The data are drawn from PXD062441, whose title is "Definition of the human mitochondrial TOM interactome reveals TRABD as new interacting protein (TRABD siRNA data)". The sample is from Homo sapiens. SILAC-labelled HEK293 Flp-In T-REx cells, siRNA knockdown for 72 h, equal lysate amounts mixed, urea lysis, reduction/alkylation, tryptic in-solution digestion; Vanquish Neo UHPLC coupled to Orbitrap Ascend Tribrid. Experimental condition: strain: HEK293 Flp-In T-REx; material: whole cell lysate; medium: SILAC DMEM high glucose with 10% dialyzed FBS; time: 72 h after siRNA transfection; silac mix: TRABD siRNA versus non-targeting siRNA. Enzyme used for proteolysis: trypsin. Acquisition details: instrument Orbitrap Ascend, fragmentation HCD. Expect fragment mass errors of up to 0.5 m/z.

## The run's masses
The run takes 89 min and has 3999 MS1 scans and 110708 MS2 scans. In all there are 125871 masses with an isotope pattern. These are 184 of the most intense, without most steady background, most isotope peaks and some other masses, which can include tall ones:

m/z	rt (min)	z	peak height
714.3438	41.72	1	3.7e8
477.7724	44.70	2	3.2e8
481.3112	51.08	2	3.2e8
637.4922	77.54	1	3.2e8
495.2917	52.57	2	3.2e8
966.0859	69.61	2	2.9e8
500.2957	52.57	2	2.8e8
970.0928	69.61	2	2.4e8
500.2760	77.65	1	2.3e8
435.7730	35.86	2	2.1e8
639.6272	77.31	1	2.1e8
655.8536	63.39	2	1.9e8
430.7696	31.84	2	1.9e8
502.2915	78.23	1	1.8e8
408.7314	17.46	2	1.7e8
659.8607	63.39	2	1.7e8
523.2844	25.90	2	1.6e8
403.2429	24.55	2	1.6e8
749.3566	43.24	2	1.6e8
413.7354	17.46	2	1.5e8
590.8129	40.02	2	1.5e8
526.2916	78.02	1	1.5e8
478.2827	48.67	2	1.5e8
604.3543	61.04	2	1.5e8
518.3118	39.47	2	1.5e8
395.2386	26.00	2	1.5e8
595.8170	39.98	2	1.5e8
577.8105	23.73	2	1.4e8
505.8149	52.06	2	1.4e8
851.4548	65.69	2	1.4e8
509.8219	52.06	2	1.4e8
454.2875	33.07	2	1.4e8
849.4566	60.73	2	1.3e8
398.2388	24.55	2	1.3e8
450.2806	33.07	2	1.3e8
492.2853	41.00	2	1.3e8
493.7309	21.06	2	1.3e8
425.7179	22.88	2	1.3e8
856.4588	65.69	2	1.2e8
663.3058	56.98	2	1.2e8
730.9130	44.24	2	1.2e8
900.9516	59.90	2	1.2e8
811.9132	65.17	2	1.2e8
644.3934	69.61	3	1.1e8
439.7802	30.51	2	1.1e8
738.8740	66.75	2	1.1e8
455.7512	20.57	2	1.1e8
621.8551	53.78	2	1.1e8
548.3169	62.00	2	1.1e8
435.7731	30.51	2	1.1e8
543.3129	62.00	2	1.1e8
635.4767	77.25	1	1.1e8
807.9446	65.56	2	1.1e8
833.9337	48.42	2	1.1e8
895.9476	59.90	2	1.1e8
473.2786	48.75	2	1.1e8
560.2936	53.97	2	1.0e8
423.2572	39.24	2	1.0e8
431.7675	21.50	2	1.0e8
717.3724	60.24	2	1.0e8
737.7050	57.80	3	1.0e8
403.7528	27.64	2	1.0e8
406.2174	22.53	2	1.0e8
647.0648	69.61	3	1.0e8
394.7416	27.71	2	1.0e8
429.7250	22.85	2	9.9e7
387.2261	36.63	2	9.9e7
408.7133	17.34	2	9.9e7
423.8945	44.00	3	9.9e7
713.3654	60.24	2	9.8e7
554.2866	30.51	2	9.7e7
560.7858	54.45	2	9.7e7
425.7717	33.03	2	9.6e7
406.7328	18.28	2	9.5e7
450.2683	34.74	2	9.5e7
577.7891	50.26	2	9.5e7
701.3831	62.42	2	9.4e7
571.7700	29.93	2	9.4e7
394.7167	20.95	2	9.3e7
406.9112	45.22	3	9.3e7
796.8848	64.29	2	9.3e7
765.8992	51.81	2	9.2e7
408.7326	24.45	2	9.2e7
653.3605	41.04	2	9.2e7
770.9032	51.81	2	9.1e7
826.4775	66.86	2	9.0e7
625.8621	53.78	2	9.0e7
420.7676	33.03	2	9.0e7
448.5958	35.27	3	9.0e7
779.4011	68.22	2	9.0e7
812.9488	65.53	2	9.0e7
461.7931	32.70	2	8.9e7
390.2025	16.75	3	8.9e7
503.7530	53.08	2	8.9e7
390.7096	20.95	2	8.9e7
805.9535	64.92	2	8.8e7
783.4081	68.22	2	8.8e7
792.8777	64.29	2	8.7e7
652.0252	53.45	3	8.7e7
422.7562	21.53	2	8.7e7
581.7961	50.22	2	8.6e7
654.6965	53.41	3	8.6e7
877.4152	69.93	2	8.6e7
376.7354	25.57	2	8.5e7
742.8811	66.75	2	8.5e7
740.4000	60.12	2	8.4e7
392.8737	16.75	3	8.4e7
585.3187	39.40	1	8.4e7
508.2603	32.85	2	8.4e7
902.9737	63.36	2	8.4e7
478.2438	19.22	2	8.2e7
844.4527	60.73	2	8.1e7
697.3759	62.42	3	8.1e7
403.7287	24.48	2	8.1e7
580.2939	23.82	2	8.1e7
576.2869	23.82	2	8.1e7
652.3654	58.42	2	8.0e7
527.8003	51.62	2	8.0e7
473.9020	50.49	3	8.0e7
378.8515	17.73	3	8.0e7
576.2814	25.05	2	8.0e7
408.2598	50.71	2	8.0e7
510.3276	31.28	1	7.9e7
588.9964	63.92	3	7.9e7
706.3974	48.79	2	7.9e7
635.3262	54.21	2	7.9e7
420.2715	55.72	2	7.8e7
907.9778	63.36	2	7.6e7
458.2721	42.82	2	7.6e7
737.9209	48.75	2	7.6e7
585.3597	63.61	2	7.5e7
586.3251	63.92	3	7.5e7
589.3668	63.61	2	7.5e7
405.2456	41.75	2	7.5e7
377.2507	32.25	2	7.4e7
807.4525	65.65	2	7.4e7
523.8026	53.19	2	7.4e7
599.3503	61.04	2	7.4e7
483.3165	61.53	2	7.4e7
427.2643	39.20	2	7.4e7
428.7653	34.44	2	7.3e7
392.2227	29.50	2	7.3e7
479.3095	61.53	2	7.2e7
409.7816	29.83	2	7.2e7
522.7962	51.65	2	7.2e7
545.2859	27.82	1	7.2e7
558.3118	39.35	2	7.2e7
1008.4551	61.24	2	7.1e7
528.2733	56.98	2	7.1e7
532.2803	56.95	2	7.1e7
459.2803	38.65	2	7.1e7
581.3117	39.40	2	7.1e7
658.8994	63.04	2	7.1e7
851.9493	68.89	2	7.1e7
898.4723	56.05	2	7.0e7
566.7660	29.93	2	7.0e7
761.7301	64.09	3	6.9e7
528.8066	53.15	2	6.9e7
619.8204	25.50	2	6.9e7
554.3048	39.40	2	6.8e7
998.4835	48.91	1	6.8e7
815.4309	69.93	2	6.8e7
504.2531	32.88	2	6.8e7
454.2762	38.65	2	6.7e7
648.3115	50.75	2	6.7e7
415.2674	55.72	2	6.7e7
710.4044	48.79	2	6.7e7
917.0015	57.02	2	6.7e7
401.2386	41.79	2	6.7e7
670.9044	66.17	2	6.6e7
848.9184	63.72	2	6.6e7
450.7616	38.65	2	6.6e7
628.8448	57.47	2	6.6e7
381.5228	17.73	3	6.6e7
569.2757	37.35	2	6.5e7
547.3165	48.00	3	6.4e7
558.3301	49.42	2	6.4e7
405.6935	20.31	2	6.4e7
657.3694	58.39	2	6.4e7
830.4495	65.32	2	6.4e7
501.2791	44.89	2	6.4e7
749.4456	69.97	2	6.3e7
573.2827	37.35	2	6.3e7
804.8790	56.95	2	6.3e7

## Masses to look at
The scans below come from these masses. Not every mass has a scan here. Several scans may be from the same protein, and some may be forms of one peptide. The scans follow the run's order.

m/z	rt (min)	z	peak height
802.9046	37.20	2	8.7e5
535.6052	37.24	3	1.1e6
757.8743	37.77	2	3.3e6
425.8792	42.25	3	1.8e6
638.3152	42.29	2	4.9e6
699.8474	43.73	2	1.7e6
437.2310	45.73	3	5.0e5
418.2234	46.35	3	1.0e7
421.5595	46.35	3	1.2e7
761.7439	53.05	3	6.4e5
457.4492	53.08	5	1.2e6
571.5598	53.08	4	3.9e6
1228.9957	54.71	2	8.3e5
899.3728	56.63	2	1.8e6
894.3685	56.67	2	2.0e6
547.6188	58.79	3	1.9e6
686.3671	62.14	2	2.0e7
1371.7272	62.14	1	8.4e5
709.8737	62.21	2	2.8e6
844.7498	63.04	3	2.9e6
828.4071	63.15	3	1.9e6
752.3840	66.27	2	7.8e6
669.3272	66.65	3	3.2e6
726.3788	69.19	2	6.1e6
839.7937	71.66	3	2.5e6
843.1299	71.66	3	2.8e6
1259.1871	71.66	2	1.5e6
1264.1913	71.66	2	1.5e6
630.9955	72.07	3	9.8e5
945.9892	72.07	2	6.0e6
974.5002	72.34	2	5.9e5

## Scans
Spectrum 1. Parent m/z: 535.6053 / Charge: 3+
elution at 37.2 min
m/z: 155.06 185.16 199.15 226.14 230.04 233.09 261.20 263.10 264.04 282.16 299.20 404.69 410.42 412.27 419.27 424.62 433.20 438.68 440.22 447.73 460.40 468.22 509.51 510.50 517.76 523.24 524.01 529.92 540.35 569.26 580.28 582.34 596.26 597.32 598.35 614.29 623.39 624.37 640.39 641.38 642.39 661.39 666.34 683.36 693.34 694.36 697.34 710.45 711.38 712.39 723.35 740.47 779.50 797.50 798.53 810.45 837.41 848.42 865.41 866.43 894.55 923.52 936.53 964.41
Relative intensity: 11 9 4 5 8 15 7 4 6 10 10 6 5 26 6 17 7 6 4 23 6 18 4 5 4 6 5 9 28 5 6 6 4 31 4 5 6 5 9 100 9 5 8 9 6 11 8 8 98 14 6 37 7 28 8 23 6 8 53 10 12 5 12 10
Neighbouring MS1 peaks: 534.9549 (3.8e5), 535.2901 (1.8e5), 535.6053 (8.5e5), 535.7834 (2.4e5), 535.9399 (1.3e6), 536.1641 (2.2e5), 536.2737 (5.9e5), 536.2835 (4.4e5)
Peptide candidates:
1. R[Label:13C(6)15N(4)]DWENPGVTQLNR[Label:13C(6)15N(4)]: 99%
Source protein: Beta-galactosidase (lacZ, P00722, Escherichia coli)
Peak assignments: 641.38 y(5); 711.38 b(5); 865.41 b(7); 740.47 y(6); 597.32 b(4) or b(10)(2+); 540.35 y(4); 797.50 y(7); 412.27 y(3); 447.73 y(8)(2+); 468.22 b(3); 712.39 b(5) 13C; 894.55 y(8); 694.36 b(5)-17; 964.41 b(8); 299.20 y(2); 282.16 b(2); 866.43 b(7) 13C; 185.16 y(1); 642.39 y(5) 13C; 529.92 precursor-18(3+); 683.36 a(5); 848.42 b(7)-17; 798.53 y(7) 13C; 433.20 b(7)(2+); 779.50 y(7)-18; 404.69 b(6)(2+); 623.39 y(5)-18; 693.34 b(5)-18; 580.28 b(4)-17; 440.22 a(3)

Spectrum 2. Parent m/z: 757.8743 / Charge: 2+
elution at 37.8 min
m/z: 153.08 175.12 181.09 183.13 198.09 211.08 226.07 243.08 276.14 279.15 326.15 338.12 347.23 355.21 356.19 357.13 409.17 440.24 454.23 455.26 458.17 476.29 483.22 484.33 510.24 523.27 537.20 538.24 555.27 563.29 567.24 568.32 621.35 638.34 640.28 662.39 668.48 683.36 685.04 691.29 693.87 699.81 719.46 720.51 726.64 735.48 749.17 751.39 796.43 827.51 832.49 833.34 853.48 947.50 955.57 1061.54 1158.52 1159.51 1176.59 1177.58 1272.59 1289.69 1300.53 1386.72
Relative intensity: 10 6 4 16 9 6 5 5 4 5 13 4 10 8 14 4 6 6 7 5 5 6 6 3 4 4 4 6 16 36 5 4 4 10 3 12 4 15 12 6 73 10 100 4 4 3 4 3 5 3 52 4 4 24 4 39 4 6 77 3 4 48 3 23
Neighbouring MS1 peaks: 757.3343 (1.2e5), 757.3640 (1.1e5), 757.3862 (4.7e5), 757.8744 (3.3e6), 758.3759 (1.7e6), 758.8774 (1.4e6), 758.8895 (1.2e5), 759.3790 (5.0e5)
Peptide candidates:
1. [Carbamidomethyl]-APLDNDIGVSEATR: 85%
Source protein: Beta-galactosidase (lacZ, P00722, Escherichia coli)
Peak assignments: 719.46 y(7); 1176.59 y(11); 693.87 y(13)(2+); 832.49 y(8); 1289.69 y(12); 1061.54 y(10); 563.29 y(5); 947.50 y(9); 1386.72 y(13); 683.36 b(6); 662.39 y(6); 685.04 y(13)-18(2+); 347.23 y(3); 198.09 a(2); 454.23 b(4); 175.12 y(1); 1159.51 y(11)-17; 476.29 y(4); 458.17 y(4)-18; 226.07 b(2); 796.43 b(7); 1158.52 y(11)-18; 720.51 y(7) 13C; 1272.59 y(12)-17; 853.48 b(8); 276.14 y(2); 833.34 y(8) 13C; 568.32 b(5); 1177.58 y(11) 13C

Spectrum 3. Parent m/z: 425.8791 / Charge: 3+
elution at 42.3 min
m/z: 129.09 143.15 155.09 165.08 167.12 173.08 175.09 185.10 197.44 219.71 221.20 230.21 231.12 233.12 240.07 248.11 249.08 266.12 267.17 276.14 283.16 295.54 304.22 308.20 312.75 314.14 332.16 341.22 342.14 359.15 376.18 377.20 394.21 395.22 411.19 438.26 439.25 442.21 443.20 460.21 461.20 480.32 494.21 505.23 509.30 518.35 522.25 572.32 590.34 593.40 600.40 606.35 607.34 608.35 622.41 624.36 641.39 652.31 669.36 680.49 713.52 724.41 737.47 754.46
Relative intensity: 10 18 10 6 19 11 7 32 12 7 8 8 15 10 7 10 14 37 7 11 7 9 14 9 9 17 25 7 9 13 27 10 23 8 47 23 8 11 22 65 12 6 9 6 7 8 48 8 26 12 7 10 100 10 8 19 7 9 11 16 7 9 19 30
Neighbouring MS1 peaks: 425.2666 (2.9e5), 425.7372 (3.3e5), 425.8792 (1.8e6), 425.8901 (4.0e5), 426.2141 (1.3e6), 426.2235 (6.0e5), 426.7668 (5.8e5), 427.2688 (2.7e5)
Peptide candidates:
1. HQQQFFQFR[Label:13C(6)15N(4)]: 99%
Source protein: Beta-galactosidase (lacZ, P00722, Escherichia coli)
Peak assignments: 607.34 y(4); 460.21 y(3); 522.25 b(4); 266.12 b(2); 185.10 y(1); 754.46 y(5); 376.18 b(3)-18; 590.34 y(4)-17; 332.16 y(2); 394.21 b(3); 443.20 y(3)-17; 314.14 y(2)-18; 304.22 y(4)(2+); 249.08 b(2)-17; 461.20 y(3) 13C; 442.21 y(3)-18 or y(6)(2+); 669.36 b(5); 608.35 y(4) 13C; 248.11 b(2)-18; 395.22 b(3) 13C; 505.23 b(4)-17

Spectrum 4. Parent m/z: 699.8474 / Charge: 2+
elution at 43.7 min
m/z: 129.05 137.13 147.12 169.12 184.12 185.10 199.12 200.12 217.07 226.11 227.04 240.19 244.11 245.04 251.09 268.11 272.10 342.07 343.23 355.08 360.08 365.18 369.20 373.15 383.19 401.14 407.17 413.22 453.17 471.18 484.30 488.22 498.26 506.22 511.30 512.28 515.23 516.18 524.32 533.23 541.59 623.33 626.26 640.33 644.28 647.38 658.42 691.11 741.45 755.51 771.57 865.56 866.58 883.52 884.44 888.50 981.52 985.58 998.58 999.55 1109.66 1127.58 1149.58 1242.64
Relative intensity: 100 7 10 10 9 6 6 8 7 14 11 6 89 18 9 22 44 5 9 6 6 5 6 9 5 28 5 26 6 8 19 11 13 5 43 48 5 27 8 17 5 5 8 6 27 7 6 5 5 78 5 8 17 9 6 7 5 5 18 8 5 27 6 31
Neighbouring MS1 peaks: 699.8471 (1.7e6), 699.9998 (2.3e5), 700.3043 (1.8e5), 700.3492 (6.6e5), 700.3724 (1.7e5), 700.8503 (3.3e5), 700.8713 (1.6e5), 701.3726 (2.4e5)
Peptide candidates:
1. [Carbamidomethyl]-VDEDQPFPAVPK: 80%
Source protein: Beta-galactosidase (lacZ, P00722, Escherichia coli), if the peptide is right
Peak assignments: 129.05 a(1); 244.11 a(2) or y(2); 755.51 y(7); 272.10 b(2); 511.30 y(5); 1242.64 y(11); 401.14 b(3); 644.28 b(5); 516.18 b(4); 1127.58 y(10); 998.58 y(9); 226.11 y(2)-18; 498.26 b(4)-18; 488.22 a(4); 147.12 y(1); 883.52 y(8); 373.15 a(3); 343.23 y(3); 626.26 b(5)-18; 999.55 y(9) 13C; 865.56 y(8)-18; 888.50 b(7); 658.42 y(6); 884.44 y(8) 13C; 640.33 y(6)-18; 1109.66 y(10)-18; 985.58 b(8); 741.45 b(6); 383.19 b(3)-18; 981.52 y(9)-17

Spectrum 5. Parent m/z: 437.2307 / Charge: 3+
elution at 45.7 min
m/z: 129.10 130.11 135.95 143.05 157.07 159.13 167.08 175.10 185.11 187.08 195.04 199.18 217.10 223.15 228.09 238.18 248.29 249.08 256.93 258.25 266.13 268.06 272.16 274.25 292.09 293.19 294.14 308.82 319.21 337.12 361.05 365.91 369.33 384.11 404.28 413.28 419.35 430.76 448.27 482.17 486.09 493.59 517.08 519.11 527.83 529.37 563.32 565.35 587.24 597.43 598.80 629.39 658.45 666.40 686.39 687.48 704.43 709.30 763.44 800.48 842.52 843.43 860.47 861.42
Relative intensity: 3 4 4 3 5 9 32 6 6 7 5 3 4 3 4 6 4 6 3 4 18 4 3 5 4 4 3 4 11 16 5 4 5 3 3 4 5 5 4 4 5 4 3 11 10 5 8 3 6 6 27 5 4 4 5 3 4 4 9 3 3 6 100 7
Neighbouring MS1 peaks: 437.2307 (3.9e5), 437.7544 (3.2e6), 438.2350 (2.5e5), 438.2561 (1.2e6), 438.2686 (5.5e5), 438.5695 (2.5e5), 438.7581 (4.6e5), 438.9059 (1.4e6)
Peptide candidates:
1. LAAH[Carbamidomethyl]PPFASWR: 90%
Source protein: Beta-galactosidase (lacZ, P00722, Escherichia coli)
Peak assignments: 860.47 y(7); 167.08 b(2)-18; 598.80 y(10)(2+); 519.11 y(4); 527.83 y(8)(2+); 763.44 y(6); 159.13 W immonium; 861.42 y(7) 13C; 175.10 y(1); 185.11 b(2); 238.18 b(3)-18; 361.05 y(2); 666.40 y(5); 448.27 y(3)

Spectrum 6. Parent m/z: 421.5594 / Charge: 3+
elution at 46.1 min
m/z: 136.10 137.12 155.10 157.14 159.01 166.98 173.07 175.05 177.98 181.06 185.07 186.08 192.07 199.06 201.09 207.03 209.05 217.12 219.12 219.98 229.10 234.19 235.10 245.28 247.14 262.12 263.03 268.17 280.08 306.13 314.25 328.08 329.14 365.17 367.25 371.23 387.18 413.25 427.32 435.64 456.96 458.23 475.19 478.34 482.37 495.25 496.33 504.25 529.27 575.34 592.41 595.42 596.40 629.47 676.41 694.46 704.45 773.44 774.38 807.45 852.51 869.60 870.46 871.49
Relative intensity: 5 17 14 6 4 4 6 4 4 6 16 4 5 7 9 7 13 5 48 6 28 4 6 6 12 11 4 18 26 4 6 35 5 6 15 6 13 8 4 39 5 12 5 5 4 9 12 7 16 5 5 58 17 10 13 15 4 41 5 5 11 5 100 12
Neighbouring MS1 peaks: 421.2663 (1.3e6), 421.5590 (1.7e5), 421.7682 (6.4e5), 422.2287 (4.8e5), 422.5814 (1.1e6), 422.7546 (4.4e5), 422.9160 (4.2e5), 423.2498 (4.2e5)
Peptide candidates:
1. LAAHPPFASWR[Label:13C(6)15N(4)]: 99%
Source protein: Beta-galactosidase (lacZ, P00722, Escherichia coli)
Peak assignments: 870.46 y(7); 773.44 y(6); 435.64 y(7)(2+); 529.27 y(4); 185.07 y(1) or b(2); 387.18 y(6)(2+); 676.41 y(5); 458.23 y(3); 871.49 y(7) 13C; 495.25 y(8)-18(2+); 504.25 y(8)(2+); 371.23 y(2); 157.14 a(2); 575.34 y(10)(2+); 774.38 y(6) 13C; 159.01 W immonium

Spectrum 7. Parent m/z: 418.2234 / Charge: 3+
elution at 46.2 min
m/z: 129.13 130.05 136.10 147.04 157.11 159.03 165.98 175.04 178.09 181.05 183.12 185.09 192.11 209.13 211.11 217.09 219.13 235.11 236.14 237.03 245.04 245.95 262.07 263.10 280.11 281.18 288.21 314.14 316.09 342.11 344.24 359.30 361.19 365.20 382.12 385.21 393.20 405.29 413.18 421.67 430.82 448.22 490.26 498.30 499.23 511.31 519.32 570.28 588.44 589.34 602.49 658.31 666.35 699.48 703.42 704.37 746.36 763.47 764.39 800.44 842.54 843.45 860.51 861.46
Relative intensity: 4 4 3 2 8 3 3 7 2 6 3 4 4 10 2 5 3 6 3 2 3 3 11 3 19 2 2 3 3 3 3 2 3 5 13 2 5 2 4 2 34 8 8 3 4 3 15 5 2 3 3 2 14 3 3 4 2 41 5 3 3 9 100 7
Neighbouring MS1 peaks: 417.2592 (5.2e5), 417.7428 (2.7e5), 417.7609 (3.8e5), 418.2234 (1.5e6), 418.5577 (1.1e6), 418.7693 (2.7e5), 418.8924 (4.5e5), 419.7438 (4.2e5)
Relative to scan 5, the neutral mass is about 57.02 Da lighter. Recurring here: that scan's b(2), y(1), y(2), y(3), y(4), y(5), y(6) and y(7). Moved by the same mass, divided by the ion's charge: that scan's y(8)(2+) to 499.23, y(10)(2+) to 570.28.
Peptide candidates:
1. LAAHPPFASWR: 99%
Source protein: Beta-galactosidase (lacZ, P00722, Escherichia coli)
Peak assignments: 860.51 y(7); 763.47 y(6); 430.82 y(7)(2+); 519.32 y(4); 666.35 y(5); 382.12 y(6)(2+); 843.45 y(7)-17; 448.22 y(3); 490.26 b(5); 861.46 y(7) 13C; 175.04 y(1); 570.28 y(10)(2+); 764.39 y(6) 13C; 393.20 b(4); 185.09 b(2); 499.23 y(8)(2+); 361.19 y(2); 159.03 W immonium

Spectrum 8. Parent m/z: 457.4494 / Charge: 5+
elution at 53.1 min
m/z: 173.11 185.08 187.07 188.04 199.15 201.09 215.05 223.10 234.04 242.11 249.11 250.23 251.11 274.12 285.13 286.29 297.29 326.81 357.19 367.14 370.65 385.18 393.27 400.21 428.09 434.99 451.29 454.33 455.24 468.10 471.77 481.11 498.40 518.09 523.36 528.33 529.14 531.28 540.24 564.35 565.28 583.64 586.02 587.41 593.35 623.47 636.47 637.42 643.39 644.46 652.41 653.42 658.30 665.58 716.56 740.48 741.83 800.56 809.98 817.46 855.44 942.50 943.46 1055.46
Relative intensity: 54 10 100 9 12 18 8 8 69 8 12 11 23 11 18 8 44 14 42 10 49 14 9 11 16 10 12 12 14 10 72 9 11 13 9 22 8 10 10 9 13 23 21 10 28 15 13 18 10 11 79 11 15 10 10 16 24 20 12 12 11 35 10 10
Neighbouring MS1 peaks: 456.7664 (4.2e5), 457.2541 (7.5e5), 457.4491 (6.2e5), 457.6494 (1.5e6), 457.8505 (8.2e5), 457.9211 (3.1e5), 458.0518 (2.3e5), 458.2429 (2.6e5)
Peptide candidates:
1. DVSLLHK[Label:13C(6)15N(2)]PTTQISDFHVATR[Label:13C(6)15N(4)]: 99%
Source protein: Beta-galactosidase (lacZ, P00722, Escherichia coli)
Peak assignments: 187.07 a(2); 471.77 y(8)(2+); 370.65 y(6)(2+); 297.29 y(5)(2+); 357.19 y(3); 942.50 y(8); 593.35 y(5); 741.83 y(13)(2+); 528.33 b(5); 740.48 y(6); 809.98 y(14)(2+); 274.12 a(3); 855.44 y(7); 1055.46 y(9); 185.08 y(1); 943.46 y(8) 13C; 529.14 b(5) 13C; 215.05 b(2)

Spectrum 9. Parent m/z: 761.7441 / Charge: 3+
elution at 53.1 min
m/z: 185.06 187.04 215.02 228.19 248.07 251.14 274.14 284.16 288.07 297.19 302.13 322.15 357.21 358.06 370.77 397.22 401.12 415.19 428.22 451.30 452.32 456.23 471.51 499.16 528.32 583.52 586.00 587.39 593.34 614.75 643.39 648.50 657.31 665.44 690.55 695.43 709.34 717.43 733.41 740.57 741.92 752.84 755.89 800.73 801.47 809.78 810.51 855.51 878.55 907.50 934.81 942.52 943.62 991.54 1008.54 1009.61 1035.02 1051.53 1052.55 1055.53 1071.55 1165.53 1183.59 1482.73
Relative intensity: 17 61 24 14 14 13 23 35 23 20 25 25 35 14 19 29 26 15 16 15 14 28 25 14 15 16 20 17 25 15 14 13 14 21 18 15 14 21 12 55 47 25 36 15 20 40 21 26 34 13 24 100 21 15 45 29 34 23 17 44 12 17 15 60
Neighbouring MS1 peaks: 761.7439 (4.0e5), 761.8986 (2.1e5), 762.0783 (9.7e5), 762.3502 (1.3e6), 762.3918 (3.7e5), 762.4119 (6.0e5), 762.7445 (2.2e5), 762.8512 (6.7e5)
The same neutral mass as scan 8, at another charge and at about the same time. Recurring here: that scan's y(5)(2+), y(6), y(6)(2+), y(7), y(8), y(9), y(13)(2+) and y(14)(2+).
Peptide candidates:
1. DVSLLHK[Label:13C(6)15N(2)]PTTQISDFHVATR[Label:13C(6)15N(4)]: 99%
Source protein: Beta-galactosidase (lacZ, P00722, Escherichia coli)
Peak assignments: 942.52 y(8); 187.04 a(2); 1482.73 y(13); 740.57 y(6); 741.92 y(13)(2+); 1055.53 y(9); 809.78 y(14)(2+); 755.89 precursor-18(3+); 357.21 y(3); 284.16 b(3)-18; 878.55 y(15)(2+); 1035.02 y(18)(2+); 397.22 b(4)-18; 456.23 y(4); 855.51 y(7); 302.13 b(3); 593.34 y(5); 215.02 b(2); 274.14 a(3); 665.44 b(6); 943.62 y(8) 13C; 297.19 y(5)(2+); 586.00 y(15)(3+); 801.47 b(7); 370.77 y(6)(2+); 690.55 y(18)(3+); 185.06 y(1); 428.22 y(7)(2+); 614.75 b(11)(2+); 991.54 y(17)(2+); 415.19 b(4); 1183.59 y(10); 528.32 b(5)

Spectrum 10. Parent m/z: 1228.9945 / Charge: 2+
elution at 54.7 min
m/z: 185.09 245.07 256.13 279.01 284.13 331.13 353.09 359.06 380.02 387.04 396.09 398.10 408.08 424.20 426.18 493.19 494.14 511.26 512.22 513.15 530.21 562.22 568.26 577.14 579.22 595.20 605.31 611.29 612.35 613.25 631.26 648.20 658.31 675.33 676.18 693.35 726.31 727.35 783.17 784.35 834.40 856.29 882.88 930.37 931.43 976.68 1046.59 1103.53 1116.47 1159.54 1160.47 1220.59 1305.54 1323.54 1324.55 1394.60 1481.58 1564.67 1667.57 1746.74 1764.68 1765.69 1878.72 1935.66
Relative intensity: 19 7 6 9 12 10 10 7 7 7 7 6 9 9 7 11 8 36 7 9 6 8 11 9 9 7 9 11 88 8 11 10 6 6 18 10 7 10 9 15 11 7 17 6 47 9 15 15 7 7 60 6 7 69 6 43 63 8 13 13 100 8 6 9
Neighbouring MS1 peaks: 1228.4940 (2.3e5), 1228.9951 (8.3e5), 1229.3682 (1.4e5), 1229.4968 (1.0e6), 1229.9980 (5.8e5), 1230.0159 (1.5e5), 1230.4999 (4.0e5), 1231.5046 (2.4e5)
Peptide candidates:
1. YDENGNPWSAYGGDFGDTPNDR[Label:13C(6)15N(4)]: 99%
Source protein: Beta-galactosidase (lacZ, P00722, Escherichia coli)
Peak assignments: 1764.68 y(16); 612.35 y(5); 1323.54 y(12); 1481.58 y(14); 1160.47 y(11); 931.43 y(8); 1394.60 y(13); 511.26 y(4); 185.09 y(1); 676.18 b(6)-17; 882.88 y(16)(2+); 1103.53 y(10); 784.35 y(7); 1046.59 y(9); 1667.57 y(15); 1746.74 y(16)-18; 834.40 y(15)(2+); 493.19 y(4)-18; 693.35 b(6); 727.35 y(6); 579.22 b(5); 279.01 b(2); 408.08 b(3); 1935.66 y(18); 562.22 b(5)-17; 613.25 y(5) 13C; 1765.69 y(16) 13C; 595.20 y(5)-17; 1116.47 b(10)-18; 380.02 a(3); 512.22 y(4) 13C; 1305.54 y(12)-18; 396.09 y(3)-18; 1878.72 y(17); 675.33 b(6)-18; 1324.55 y(12) 13C

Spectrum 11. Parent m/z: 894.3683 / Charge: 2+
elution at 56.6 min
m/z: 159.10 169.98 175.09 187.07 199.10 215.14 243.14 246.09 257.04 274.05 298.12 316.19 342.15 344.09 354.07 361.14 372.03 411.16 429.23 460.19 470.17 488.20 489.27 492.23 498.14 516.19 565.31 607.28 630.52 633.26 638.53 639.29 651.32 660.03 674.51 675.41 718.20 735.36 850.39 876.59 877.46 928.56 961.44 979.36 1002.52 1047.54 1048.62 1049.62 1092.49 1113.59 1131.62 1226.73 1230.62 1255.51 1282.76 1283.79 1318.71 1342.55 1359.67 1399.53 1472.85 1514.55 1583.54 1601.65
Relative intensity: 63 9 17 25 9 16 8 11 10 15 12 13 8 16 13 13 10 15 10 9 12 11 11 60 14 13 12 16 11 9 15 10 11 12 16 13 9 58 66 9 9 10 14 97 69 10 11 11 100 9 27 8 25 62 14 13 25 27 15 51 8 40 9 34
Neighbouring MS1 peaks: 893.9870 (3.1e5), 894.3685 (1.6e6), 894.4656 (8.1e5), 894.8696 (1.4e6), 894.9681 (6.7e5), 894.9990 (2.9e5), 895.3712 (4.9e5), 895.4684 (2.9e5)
Peptide candidates:
1. WSDGSYLEDQDMWR: 99%
Source protein: Beta-galactosidase (lacZ, P00722, Escherichia coli)
Peak assignments: 1092.49 y(8); 979.36 y(7); 850.39 y(6); 1255.51 y(9); 492.23 y(3); 735.36 y(5); 1399.53 y(11); 1514.55 y(12); 1601.65 y(13); 1342.55 y(10); 175.09 y(1); 607.28 y(4); 344.09 y(2)-17; 274.05 b(2); 361.14 y(2) or a(3); 516.19 b(5)-17; 246.09 a(2); 718.20 y(5)-17

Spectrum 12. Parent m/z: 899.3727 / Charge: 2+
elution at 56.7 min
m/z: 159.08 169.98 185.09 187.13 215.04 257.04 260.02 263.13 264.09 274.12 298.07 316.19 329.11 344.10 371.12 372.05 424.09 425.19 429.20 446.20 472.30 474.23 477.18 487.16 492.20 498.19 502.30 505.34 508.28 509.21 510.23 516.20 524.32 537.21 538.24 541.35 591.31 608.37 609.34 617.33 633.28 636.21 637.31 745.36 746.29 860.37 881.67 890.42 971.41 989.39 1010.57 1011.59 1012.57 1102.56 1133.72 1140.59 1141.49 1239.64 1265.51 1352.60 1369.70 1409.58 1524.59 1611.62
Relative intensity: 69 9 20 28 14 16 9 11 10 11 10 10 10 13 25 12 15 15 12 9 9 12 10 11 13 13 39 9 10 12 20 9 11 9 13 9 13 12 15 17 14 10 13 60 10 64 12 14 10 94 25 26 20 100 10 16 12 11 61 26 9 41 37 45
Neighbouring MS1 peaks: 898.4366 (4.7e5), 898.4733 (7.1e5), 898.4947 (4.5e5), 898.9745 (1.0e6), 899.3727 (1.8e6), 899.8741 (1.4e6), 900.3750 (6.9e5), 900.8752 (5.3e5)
Relative to scan 11, this peptide measures about 10.01 Da heavier. The peaks in common include scan 11's b(2). Moved by the same mass: that scan's y(1) to 185.09, y(3) to 502.30, y(4) to 617.33, y(5) to 745.36, y(6) to 860.37.
Peptide candidates:
1. WSDGSYLEDQDMWR[Label:13C(6)15N(4)]: 99%
Source protein: Beta-galactosidase (lacZ, P00722, Escherichia coli)
Peak assignments: 1102.56 y(8); 989.39 y(7); 860.37 y(6); 1265.51 y(9); 745.36 y(5); 1611.62 y(13); 1409.58 y(11); 502.30 y(3); 1524.59 y(12); 1352.60 y(10); 371.12 b(3)-18 or y(2); 185.09 y(1); 617.33 y(4); 633.28 y(9)(2+); 890.42 precursor-18(2+); 274.12 b(2); 971.41 y(7)-18; 746.29 y(5) 13C; 516.20 b(5)-17; 446.20 b(4)

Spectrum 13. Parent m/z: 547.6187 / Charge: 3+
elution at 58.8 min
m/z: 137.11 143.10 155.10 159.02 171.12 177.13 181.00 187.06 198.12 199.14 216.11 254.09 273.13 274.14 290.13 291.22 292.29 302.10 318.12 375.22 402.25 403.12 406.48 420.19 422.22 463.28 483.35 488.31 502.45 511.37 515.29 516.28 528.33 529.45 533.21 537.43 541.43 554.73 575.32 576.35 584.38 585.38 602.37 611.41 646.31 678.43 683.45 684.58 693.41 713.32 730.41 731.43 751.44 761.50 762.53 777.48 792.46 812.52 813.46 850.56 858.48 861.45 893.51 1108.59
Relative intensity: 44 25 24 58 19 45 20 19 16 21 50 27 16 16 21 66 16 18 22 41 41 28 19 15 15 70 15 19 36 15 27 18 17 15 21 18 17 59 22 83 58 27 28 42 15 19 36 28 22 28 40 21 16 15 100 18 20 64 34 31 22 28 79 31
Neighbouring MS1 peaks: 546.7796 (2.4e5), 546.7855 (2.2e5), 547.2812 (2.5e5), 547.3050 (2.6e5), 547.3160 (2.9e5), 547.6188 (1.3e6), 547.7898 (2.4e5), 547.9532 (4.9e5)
Peptide candidates:
1. QSGFLSQMWIGDK[Label:13C(6)15N(2)]K[Label:13C(6)15N(2)]: 99%
Source protein: Beta-galactosidase (lacZ, P00722, Escherichia coli)
Peak assignments: 762.53 y(6); 576.35 y(5); 893.51 y(7); 463.28 y(4); 291.22 y(2); 554.73 y(9)(2+); 159.02 W immonium; 216.11 b(2); 137.11 y(1)-18; 611.41 y(10)(2+); 730.41 b(7)-18; 1108.59 y(9); 861.45 b(8)-18; 602.37 b(6)-18 or y(10)-18(2+); 713.32 y(12)(2+); 515.29 b(5)-18; 155.10 y(1); 199.14 b(2)-17; 533.21 b(5) or b(9)(2+); 731.43 b(7)-18 13C; 198.12 b(2)-18; 273.13 b(3); 420.19 b(4); 511.37 y(8)(2+)

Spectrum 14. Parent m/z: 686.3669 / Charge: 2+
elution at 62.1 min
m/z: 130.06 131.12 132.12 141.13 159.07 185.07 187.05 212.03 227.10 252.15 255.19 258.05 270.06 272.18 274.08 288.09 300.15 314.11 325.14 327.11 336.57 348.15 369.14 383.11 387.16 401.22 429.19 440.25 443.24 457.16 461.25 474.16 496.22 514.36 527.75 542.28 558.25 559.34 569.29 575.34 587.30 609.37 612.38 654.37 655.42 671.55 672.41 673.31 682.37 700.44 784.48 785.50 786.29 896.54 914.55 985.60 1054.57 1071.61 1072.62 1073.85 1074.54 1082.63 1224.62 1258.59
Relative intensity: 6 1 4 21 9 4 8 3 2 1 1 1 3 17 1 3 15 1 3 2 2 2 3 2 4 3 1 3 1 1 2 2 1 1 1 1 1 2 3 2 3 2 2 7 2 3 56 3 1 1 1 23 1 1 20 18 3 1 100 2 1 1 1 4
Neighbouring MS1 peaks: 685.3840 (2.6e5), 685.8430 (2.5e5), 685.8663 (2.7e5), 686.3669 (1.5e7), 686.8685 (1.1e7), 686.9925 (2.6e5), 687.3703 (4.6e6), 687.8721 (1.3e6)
Peptide candidates:
1. LWSAEIPNLYR[Label:13C(6)15N(4)]: 99%
Source protein: Beta-galactosidase (lacZ, P00722, Escherichia coli)
Peak assignments: 1072.62 y(9); 672.41 y(5); 785.50 y(6); 914.55 y(7); 985.60 y(8); 272.18 a(2); 300.15 b(2); 159.07 W immonium; 654.37 y(5)-18; 387.16 b(3); 185.07 y(1); 1258.59 y(10); 587.30 b(5); 1054.57 y(9)-18; 440.25 b(4)-18; 569.29 b(5)-18; 673.31 y(5) 13C; 369.14 b(3)-18; 461.25 y(3); 575.34 y(4); 700.44 b(6)

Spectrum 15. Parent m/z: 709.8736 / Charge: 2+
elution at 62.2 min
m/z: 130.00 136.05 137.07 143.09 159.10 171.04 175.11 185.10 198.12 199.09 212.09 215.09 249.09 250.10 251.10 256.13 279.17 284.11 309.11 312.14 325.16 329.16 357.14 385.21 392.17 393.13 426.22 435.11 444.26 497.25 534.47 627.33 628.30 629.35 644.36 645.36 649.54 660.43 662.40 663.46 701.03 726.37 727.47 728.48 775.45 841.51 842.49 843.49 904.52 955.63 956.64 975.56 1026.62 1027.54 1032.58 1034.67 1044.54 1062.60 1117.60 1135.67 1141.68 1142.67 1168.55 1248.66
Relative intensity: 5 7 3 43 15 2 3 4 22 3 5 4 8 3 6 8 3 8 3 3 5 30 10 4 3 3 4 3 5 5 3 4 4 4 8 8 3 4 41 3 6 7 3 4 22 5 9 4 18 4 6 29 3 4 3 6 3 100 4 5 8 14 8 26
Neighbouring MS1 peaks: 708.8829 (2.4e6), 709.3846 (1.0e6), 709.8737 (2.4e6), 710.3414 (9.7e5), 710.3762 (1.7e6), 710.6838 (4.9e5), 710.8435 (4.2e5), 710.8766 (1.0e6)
Peptide candidates:
1. [Carbamidomethyl]-LWSAEIPNLYR: 85%
Source protein: Beta-galactosidase (lacZ, P00722, Escherichia coli)
Peak assignments: 1062.60 y(9); 143.09 a(1); 662.40 y(5); 329.16 a(2); 975.56 y(8); 1248.66 y(10); 775.45 y(6); 904.52 y(7); 159.10 W immonium; 357.14 b(2); 644.36 b(5); 136.05 Y immonium; 701.03 precursor-18(2+); 444.26 b(3); 497.25 b(4)-18; 426.22 b(3)-18; 175.11 y(1); 1044.54 y(9)-18; 663.46 y(5) 13C; 171.04 b(1)

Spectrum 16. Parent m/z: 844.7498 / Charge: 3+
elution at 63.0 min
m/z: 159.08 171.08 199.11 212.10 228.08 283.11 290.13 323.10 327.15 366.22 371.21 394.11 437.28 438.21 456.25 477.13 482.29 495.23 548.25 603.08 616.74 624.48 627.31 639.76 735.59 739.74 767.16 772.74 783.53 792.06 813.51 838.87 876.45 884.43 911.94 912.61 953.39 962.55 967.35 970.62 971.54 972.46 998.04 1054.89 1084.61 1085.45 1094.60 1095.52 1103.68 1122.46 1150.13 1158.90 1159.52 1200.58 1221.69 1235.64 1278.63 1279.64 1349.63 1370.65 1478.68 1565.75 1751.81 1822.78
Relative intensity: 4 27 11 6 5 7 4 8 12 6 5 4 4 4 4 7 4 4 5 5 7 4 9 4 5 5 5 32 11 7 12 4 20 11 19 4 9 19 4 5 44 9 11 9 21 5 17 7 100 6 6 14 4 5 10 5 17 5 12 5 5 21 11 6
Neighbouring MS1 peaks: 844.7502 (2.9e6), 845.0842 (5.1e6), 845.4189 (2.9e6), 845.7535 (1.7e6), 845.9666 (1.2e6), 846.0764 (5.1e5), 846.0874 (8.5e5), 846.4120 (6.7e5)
Peptide candidates:
1. VVQPNATAWSEAGHISAWQQWR[Label:13C(6)15N(4)]: 99%
Source protein: Beta-galactosidase (lacZ, P00722, Escherichia coli)
Peak assignments: 1103.68 y(19)(2+); 971.54 y(7); 171.08 a(2); 1084.61 y(8); 1565.75 y(13); 876.45 y(14)(2+); 962.55 y(16)(2+); 911.94 y(15)(2+); 1094.60 y(19)-18(2+); 1278.63 y(10); 327.15 b(3); 1349.63 y(11); 813.51 y(5); 199.11 b(2); 783.53 y(13)(2+); 884.43 y(6); 1751.81 y(14); 998.04 y(17)(2+); 1221.69 y(9); 627.31 y(4); 972.46 y(7) 13C; 1054.89 y(18)(2+); 1822.78 y(15); 739.74 y(12)(2+); 1279.64 y(10) 13C; 371.21 y(2); 1085.45 y(8) 13C; 1478.68 y(12); 482.29 y(3)-17; 967.35 b(9); 838.87 precursor-18(3+); 639.76 y(10)(2+); 159.08 W immonium

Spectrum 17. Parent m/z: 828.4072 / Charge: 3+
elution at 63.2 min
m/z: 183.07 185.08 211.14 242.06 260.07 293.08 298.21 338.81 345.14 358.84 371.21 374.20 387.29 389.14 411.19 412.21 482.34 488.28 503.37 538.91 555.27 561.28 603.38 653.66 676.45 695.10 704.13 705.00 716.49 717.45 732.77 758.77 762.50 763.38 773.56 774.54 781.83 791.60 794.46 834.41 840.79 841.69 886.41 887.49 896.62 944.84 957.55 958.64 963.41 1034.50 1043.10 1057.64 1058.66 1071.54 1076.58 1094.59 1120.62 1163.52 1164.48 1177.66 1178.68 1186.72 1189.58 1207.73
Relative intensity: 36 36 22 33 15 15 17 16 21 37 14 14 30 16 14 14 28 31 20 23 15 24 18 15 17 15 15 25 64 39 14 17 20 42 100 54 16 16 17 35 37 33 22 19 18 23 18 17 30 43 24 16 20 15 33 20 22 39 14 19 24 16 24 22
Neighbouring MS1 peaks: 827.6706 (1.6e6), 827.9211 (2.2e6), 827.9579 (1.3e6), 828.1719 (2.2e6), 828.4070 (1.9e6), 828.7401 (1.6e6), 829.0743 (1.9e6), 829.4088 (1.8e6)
Peptide candidates:
1. AVVELHTADGTLIEAEAC[Carbamidomethyl]DVGFR[Label:13C(6)15N(4)]: 99%
Source protein: Beta-galactosidase (lacZ, P00722, Escherichia coli)
Peak assignments: 716.49 b(14)-18(2+); 1034.50 y(9); 763.38 y(6); 1163.52 y(10); 185.08 y(1); 834.41 y(7); 242.06 a(3); 1076.58 b(21)(2+); 488.28 y(4); 963.41 y(8); 482.34 y(8)(2+); 1043.10 y(19)(2+); 538.91 b(11)-18(2+); 1207.73 b(12); 1094.59 b(11); 603.38 y(5); 389.14 y(3); 411.19 b(8)(2+); 371.21 y(3)-18 or a(4); 1164.48 y(10) 13C

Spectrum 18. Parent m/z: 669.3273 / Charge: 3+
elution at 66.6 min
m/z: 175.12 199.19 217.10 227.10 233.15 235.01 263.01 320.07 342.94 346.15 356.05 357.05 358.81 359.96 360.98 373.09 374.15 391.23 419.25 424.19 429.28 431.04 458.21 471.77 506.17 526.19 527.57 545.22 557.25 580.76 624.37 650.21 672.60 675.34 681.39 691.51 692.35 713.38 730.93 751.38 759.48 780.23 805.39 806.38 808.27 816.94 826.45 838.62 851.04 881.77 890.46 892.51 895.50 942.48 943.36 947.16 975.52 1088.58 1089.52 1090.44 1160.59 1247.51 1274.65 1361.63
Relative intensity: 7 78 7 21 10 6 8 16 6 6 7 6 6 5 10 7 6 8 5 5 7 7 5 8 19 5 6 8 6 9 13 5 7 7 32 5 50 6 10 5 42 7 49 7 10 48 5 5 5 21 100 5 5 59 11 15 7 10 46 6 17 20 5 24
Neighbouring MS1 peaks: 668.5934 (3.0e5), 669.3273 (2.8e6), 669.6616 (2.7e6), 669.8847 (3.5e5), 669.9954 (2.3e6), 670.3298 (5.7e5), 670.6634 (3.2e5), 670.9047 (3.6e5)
Peptide candidates:
1. IIFDGVNSAFHLWC[Carbamidomethyl]NGR: 99%
Source protein: Beta-galactosidase (lacZ, P00722, Escherichia coli)
Peak assignments: 890.46 y(15)(2+); 199.19 a(2); 942.48 y(7); 692.35 y(5); 805.39 y(6); 816.94 y(14)(2+); 1089.52 y(8); 759.48 y(13)(2+) or b(7); 681.39 y(11)(2+); 1361.63 y(11); 227.10 b(2); 1247.51 y(10); 506.17 y(4); 1160.59 y(9); 947.16 y(16)(2+); 624.37 y(10)(2+); 943.36 y(7) 13C; 730.93 y(12)(2+); 580.76 y(9)(2+); 471.77 y(7)(2+); 175.12 y(1); 675.34 y(5)-17; 806.38 y(6) 13C; 346.15 y(3); 1090.44 y(8) 13C

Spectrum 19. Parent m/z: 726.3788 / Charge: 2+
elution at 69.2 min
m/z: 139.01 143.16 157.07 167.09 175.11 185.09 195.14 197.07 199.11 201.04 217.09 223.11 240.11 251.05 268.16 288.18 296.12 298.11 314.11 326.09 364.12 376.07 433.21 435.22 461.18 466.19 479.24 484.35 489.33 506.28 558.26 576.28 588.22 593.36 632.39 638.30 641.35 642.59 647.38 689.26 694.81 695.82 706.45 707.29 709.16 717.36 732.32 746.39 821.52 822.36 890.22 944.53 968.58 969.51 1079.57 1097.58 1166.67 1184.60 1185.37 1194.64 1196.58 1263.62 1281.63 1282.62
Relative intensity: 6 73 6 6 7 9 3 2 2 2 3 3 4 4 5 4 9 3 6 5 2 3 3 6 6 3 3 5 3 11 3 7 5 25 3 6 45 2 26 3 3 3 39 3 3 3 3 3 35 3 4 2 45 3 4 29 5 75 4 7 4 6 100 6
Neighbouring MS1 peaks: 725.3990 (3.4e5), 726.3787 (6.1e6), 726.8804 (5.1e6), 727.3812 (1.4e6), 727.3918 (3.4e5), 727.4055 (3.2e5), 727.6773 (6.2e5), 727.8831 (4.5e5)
Peptide candidates:
1. [Carbamidomethyl]-LPSEFDLSAFLR: 85%
Source protein: Beta-galactosidase (lacZ, P00722, Escherichia coli)
Peak assignments: 1281.63 y(11); 1184.60 y(10); 143.16 a(1); 641.35 y(11)(2+); 968.58 y(8); 706.45 y(6); 821.52 y(7); 1097.58 y(9); 593.36 y(5); 506.28 y(4); 576.28 y(5)-17; 175.11 y(1); 1282.62 y(11) 13C; 157.07 y(1)-18; 435.22 y(3); 1263.62 y(11)-18; 484.35 b(4); 268.16 b(2); 1166.67 y(10)-18; 240.11 a(2); 1079.57 y(9)-18; 288.18 y(2); 822.36 y(7) 13C; 707.29 y(6) 13C; 969.51 y(8) 13C; 746.39 b(6); 489.33 y(4)-17; 466.19 b(4)-18; 717.36 precursor-18(2+)

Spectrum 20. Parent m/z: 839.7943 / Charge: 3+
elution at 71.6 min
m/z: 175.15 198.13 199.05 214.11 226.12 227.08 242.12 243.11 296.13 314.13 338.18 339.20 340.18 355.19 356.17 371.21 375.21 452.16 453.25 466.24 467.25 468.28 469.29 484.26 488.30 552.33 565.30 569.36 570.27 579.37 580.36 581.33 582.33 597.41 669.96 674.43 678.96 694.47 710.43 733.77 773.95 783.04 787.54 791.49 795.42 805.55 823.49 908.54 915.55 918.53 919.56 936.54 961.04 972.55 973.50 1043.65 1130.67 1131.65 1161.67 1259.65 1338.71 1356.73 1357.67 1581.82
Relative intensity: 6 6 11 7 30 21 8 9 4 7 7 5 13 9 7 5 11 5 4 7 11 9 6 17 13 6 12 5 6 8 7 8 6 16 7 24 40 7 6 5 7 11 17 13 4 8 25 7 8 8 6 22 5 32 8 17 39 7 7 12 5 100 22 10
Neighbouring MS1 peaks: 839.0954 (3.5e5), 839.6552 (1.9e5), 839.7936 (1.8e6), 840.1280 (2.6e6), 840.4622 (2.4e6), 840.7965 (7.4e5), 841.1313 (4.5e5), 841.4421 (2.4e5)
Peptide candidates:
1. QLIELPELPQPESAGQLWLTVR: 99%
Source protein: Beta-galactosidase (lacZ, P00722, Escherichia coli)
Peak assignments: 1356.73 y(12); 678.96 y(12)(2+); 1130.67 y(10); 972.55 y(8); 823.49 b(7); 674.43 y(5); 1357.67 y(12) 13C; 936.54 b(8); 484.26 b(4); 1043.65 y(9); 787.54 y(6); 597.41 b(5); 488.30 y(4); 791.49 y(14)(2+); 1259.65 y(11); 467.25 b(4)-17; 375.21 y(3); 1581.82 y(14); 355.19 b(3); 579.37 b(5)-18; 915.55 y(7); 581.33 b(10)(2+); 973.50 y(8) 13C; 242.12 b(2); 918.53 b(8)-18; 1131.65 y(10) 13C; 214.11 a(2); 669.96 y(12)-18(2+); 466.24 b(4)-18; 908.54 a(8); 1161.67 b(10); 175.15 y(1); 569.36 a(5); 1338.71 y(12)-18; 961.04 y(17)(2+); 795.42 a(7)

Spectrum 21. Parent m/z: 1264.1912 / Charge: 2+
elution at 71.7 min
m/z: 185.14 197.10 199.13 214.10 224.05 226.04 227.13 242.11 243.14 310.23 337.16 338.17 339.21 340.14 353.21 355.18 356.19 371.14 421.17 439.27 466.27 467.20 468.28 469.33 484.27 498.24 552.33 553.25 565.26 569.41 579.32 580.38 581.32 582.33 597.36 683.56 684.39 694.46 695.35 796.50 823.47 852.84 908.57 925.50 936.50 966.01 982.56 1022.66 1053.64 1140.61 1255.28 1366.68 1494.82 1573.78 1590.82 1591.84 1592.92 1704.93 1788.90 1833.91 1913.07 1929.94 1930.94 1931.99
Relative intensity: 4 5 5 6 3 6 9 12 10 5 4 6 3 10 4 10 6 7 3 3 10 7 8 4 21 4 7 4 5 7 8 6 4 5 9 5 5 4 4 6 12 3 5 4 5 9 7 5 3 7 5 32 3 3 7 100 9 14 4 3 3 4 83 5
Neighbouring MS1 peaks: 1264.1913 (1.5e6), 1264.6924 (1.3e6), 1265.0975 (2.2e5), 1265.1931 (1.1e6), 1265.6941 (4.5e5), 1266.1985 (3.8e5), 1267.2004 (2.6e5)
Compared with scan 20, the neutral mass is about 10.01 Da heavier. The peaks in common include scan 20's b(2), b(3), b(4), b(5), b(7) and b(8). Moved by the same mass: scan 20's y(1) to 185.14, y(4) to 498.24, y(7) to 925.50, y(8) to 982.56, y(9) to 1053.64.
Peptide candidates:
1. QLIELPELPQPESAGQLWLTVR[Label:13C(6)15N(4)]: 99%
Source protein: Beta-galactosidase (lacZ, P00722, Escherichia coli)
Peak assignments: 1591.84 y(14); 1930.94 y(17); 1366.68 y(12); 484.27 b(4); 1704.93 y(15); 242.11 b(2); 823.47 b(7); 355.18 b(3); 466.27 b(4)-18; 966.01 y(17)(2+); 1592.92 y(14) 13C; 597.36 b(5); 579.32 b(5)-18; 982.56 y(8); 1140.61 y(10); 569.41 a(5); 338.17 b(3)-17; 796.50 y(14)(2+); 214.10 a(2); 1022.66 y(18)(2+); 1255.28 precursor-18(2+); 1931.99 y(17) 13C; 936.50 b(8); 337.16 b(3)-18; 694.46 b(6); 185.14 y(1); 498.24 y(4); 925.50 y(7); 1573.78 y(14)-18; 1494.82 y(13); 1913.07 y(17)-18; 1833.91 y(16); 1053.64 y(9); 224.05 b(2)-18

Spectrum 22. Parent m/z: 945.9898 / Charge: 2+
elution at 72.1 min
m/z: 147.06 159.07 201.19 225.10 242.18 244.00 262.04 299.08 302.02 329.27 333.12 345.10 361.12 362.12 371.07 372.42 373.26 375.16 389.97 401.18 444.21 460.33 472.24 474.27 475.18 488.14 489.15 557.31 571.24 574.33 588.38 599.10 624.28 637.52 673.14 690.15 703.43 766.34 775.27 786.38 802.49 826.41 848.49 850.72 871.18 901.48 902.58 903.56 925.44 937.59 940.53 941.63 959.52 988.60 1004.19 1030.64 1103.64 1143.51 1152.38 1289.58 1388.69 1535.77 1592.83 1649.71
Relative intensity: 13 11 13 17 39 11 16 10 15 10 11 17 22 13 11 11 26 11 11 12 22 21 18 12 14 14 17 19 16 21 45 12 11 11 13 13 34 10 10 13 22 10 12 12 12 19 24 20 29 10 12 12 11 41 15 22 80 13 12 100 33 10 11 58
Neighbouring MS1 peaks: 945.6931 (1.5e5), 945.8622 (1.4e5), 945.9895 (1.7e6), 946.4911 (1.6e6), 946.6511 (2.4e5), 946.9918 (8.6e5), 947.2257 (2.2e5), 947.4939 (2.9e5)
Peptide candidates:
1. LQGGFVWDWVDQSLIK: 99%
Source protein: Beta-galactosidase (lacZ, P00722, Escherichia coli)
Peak assignments: 1289.58 y(10); 1103.64 y(9); 1649.71 y(14); 588.38 y(5); 988.60 y(8); 242.18 b(2); 703.43 y(6); 1388.69 y(11); 373.26 y(3); 802.49 y(7); 574.33 a(6); 460.33 y(4); 225.10 b(2)-17; 147.06 y(1); 159.07 W immonium; 1592.83 y(13); 1535.77 y(12); 299.08 b(3)

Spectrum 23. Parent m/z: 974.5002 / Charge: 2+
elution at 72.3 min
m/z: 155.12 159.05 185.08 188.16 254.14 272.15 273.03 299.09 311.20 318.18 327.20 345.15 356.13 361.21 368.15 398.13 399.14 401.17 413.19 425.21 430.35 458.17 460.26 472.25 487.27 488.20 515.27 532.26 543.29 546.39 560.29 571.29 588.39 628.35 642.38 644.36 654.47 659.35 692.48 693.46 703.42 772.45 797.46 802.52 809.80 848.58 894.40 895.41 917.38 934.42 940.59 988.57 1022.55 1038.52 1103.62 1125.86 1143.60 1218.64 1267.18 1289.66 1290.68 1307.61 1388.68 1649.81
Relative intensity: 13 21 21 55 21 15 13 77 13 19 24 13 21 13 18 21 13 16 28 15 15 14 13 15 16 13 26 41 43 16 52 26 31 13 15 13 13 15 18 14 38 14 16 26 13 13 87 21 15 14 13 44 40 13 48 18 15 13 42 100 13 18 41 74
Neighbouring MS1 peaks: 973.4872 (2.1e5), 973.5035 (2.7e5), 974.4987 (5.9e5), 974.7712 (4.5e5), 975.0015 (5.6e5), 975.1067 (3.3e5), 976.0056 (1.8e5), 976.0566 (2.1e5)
Against scan 22, this peptide measures about 57.02 Da heavier. The peaks in common include that scan's y(5), y(6), y(7), y(8), y(9), y(10), y(11) and y(14). Moved by the same mass: scan 22's b(2) to 299.09, b(3) to 356.13.
Peptide candidates:
1. [Carbamidomethyl]-LQGGFVWDWVDQSLIK: 60%
Source protein: Beta-galactosidase (lacZ, P00722, Escherichia coli), if the peptide is right
Peak assignments: 1289.66 y(10); 299.09 b(2); 1649.81 y(14); 560.29 b(5); 1103.62 y(9); 988.57 y(8); 543.29 b(5)-17; 532.26 a(5); 1388.68 y(11); 703.42 y(6); 588.39 y(5); 413.19 b(4); 802.52 y(7); 571.29 y(5)-17; 159.05 W immonium; 356.13 b(3); 642.38 b(6)-17; 659.35 b(6); 460.26 y(4); 1290.68 y(10) 13C

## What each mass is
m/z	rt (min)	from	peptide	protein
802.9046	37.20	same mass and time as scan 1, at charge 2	R[Label:13C(6)15N(4)]DWENPGVTQLNR[Label:13C(6)15N(4)]	lacZ
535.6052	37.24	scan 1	R[Label:13C(6)15N(4)]DWENPGVTQLNR[Label:13C(6)15N(4)]	lacZ
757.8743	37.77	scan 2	[Carbamidomethyl]-APLDNDIGVSEATR	lacZ
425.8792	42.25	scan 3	HQQQFFQFR[Label:13C(6)15N(4)]	lacZ
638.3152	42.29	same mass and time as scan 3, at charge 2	HQQQFFQFR[Label:13C(6)15N(4)]	lacZ
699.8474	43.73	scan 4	[Carbamidomethyl]-VDEDQPFPAVPK (uncertain)	lacZ, if the peptide is right
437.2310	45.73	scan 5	LAAH[Carbamidomethyl]PPFASWR	lacZ
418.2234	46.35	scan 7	LAAHPPFASWR	lacZ
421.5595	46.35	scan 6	LAAHPPFASWR[Label:13C(6)15N(4)]	lacZ
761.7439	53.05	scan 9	DVSLLHK[Label:13C(6)15N(2)]PTTQISDFHVATR[Label:13C(6)15N(4)]	lacZ
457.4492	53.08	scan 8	DVSLLHK[Label:13C(6)15N(2)]PTTQISDFHVATR[Label:13C(6)15N(4)]	lacZ
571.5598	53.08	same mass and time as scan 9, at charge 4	DVSLLHK[Label:13C(6)15N(2)]PTTQISDFHVATR[Label:13C(6)15N(4)]	lacZ
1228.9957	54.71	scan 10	YDENGNPWSAYGGDFGDTPNDR[Label:13C(6)15N(4)]	lacZ
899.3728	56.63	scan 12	WSDGSYLEDQDMWR[Label:13C(6)15N(4)]	lacZ
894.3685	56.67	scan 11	WSDGSYLEDQDMWR	lacZ
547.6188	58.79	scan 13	QSGFLSQMWIGDK[Label:13C(6)15N(2)]K[Label:13C(6)15N(2)]	lacZ
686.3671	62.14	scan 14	LWSAEIPNLYR[Label:13C(6)15N(4)]	lacZ
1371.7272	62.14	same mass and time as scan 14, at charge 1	LWSAEIPNLYR[Label:13C(6)15N(4)]	lacZ
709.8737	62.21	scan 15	[Carbamidomethyl]-LWSAEIPNLYR	lacZ
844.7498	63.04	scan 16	VVQPNATAWSEAGHISAWQQWR[Label:13C(6)15N(4)]	lacZ
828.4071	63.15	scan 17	AVVELHTADGTLIEAEAC[Carbamidomethyl]DVGFR[Label:13C(6)15N(4)]	lacZ
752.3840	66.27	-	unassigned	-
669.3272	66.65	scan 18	IIFDGVNSAFHLWC[Carbamidomethyl]NGR	lacZ
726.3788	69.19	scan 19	[Carbamidomethyl]-LPSEFDLSAFLR	lacZ
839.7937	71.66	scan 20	QLIELPELPQPESAGQLWLTVR	lacZ
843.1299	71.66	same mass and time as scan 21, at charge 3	QLIELPELPQPESAGQLWLTVR[Label:13C(6)15N(4)]	lacZ
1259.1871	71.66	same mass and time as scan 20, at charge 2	QLIELPELPQPESAGQLWLTVR	lacZ
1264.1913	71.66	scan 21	QLIELPELPQPESAGQLWLTVR[Label:13C(6)15N(4)]	lacZ
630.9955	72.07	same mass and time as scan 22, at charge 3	LQGGFVWDWVDQSLIK	lacZ
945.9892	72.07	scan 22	LQGGFVWDWVDQSLIK	lacZ
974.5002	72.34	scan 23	[Carbamidomethyl]-LQGGFVWDWVDQSLIK (uncertain)	lacZ, if the peptide is right

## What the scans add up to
- Scans 1, 2, 3, 5, 6, 7, 8, 9, 10, 11, 12, 13, 14, 15, 16, 17, 18, 19, 20, 21 and 22: 15 peptides of Beta-galactosidase (lacZ, P00722, Escherichia coli). These scans cover residues 15-38, 142-158, 168-179, 192-205, 212-231, 301-334, 563-600, 623-631, 679-722, 762-775 and 788-801 of its 1024 residues. Scans 4 and 23 may belong here too.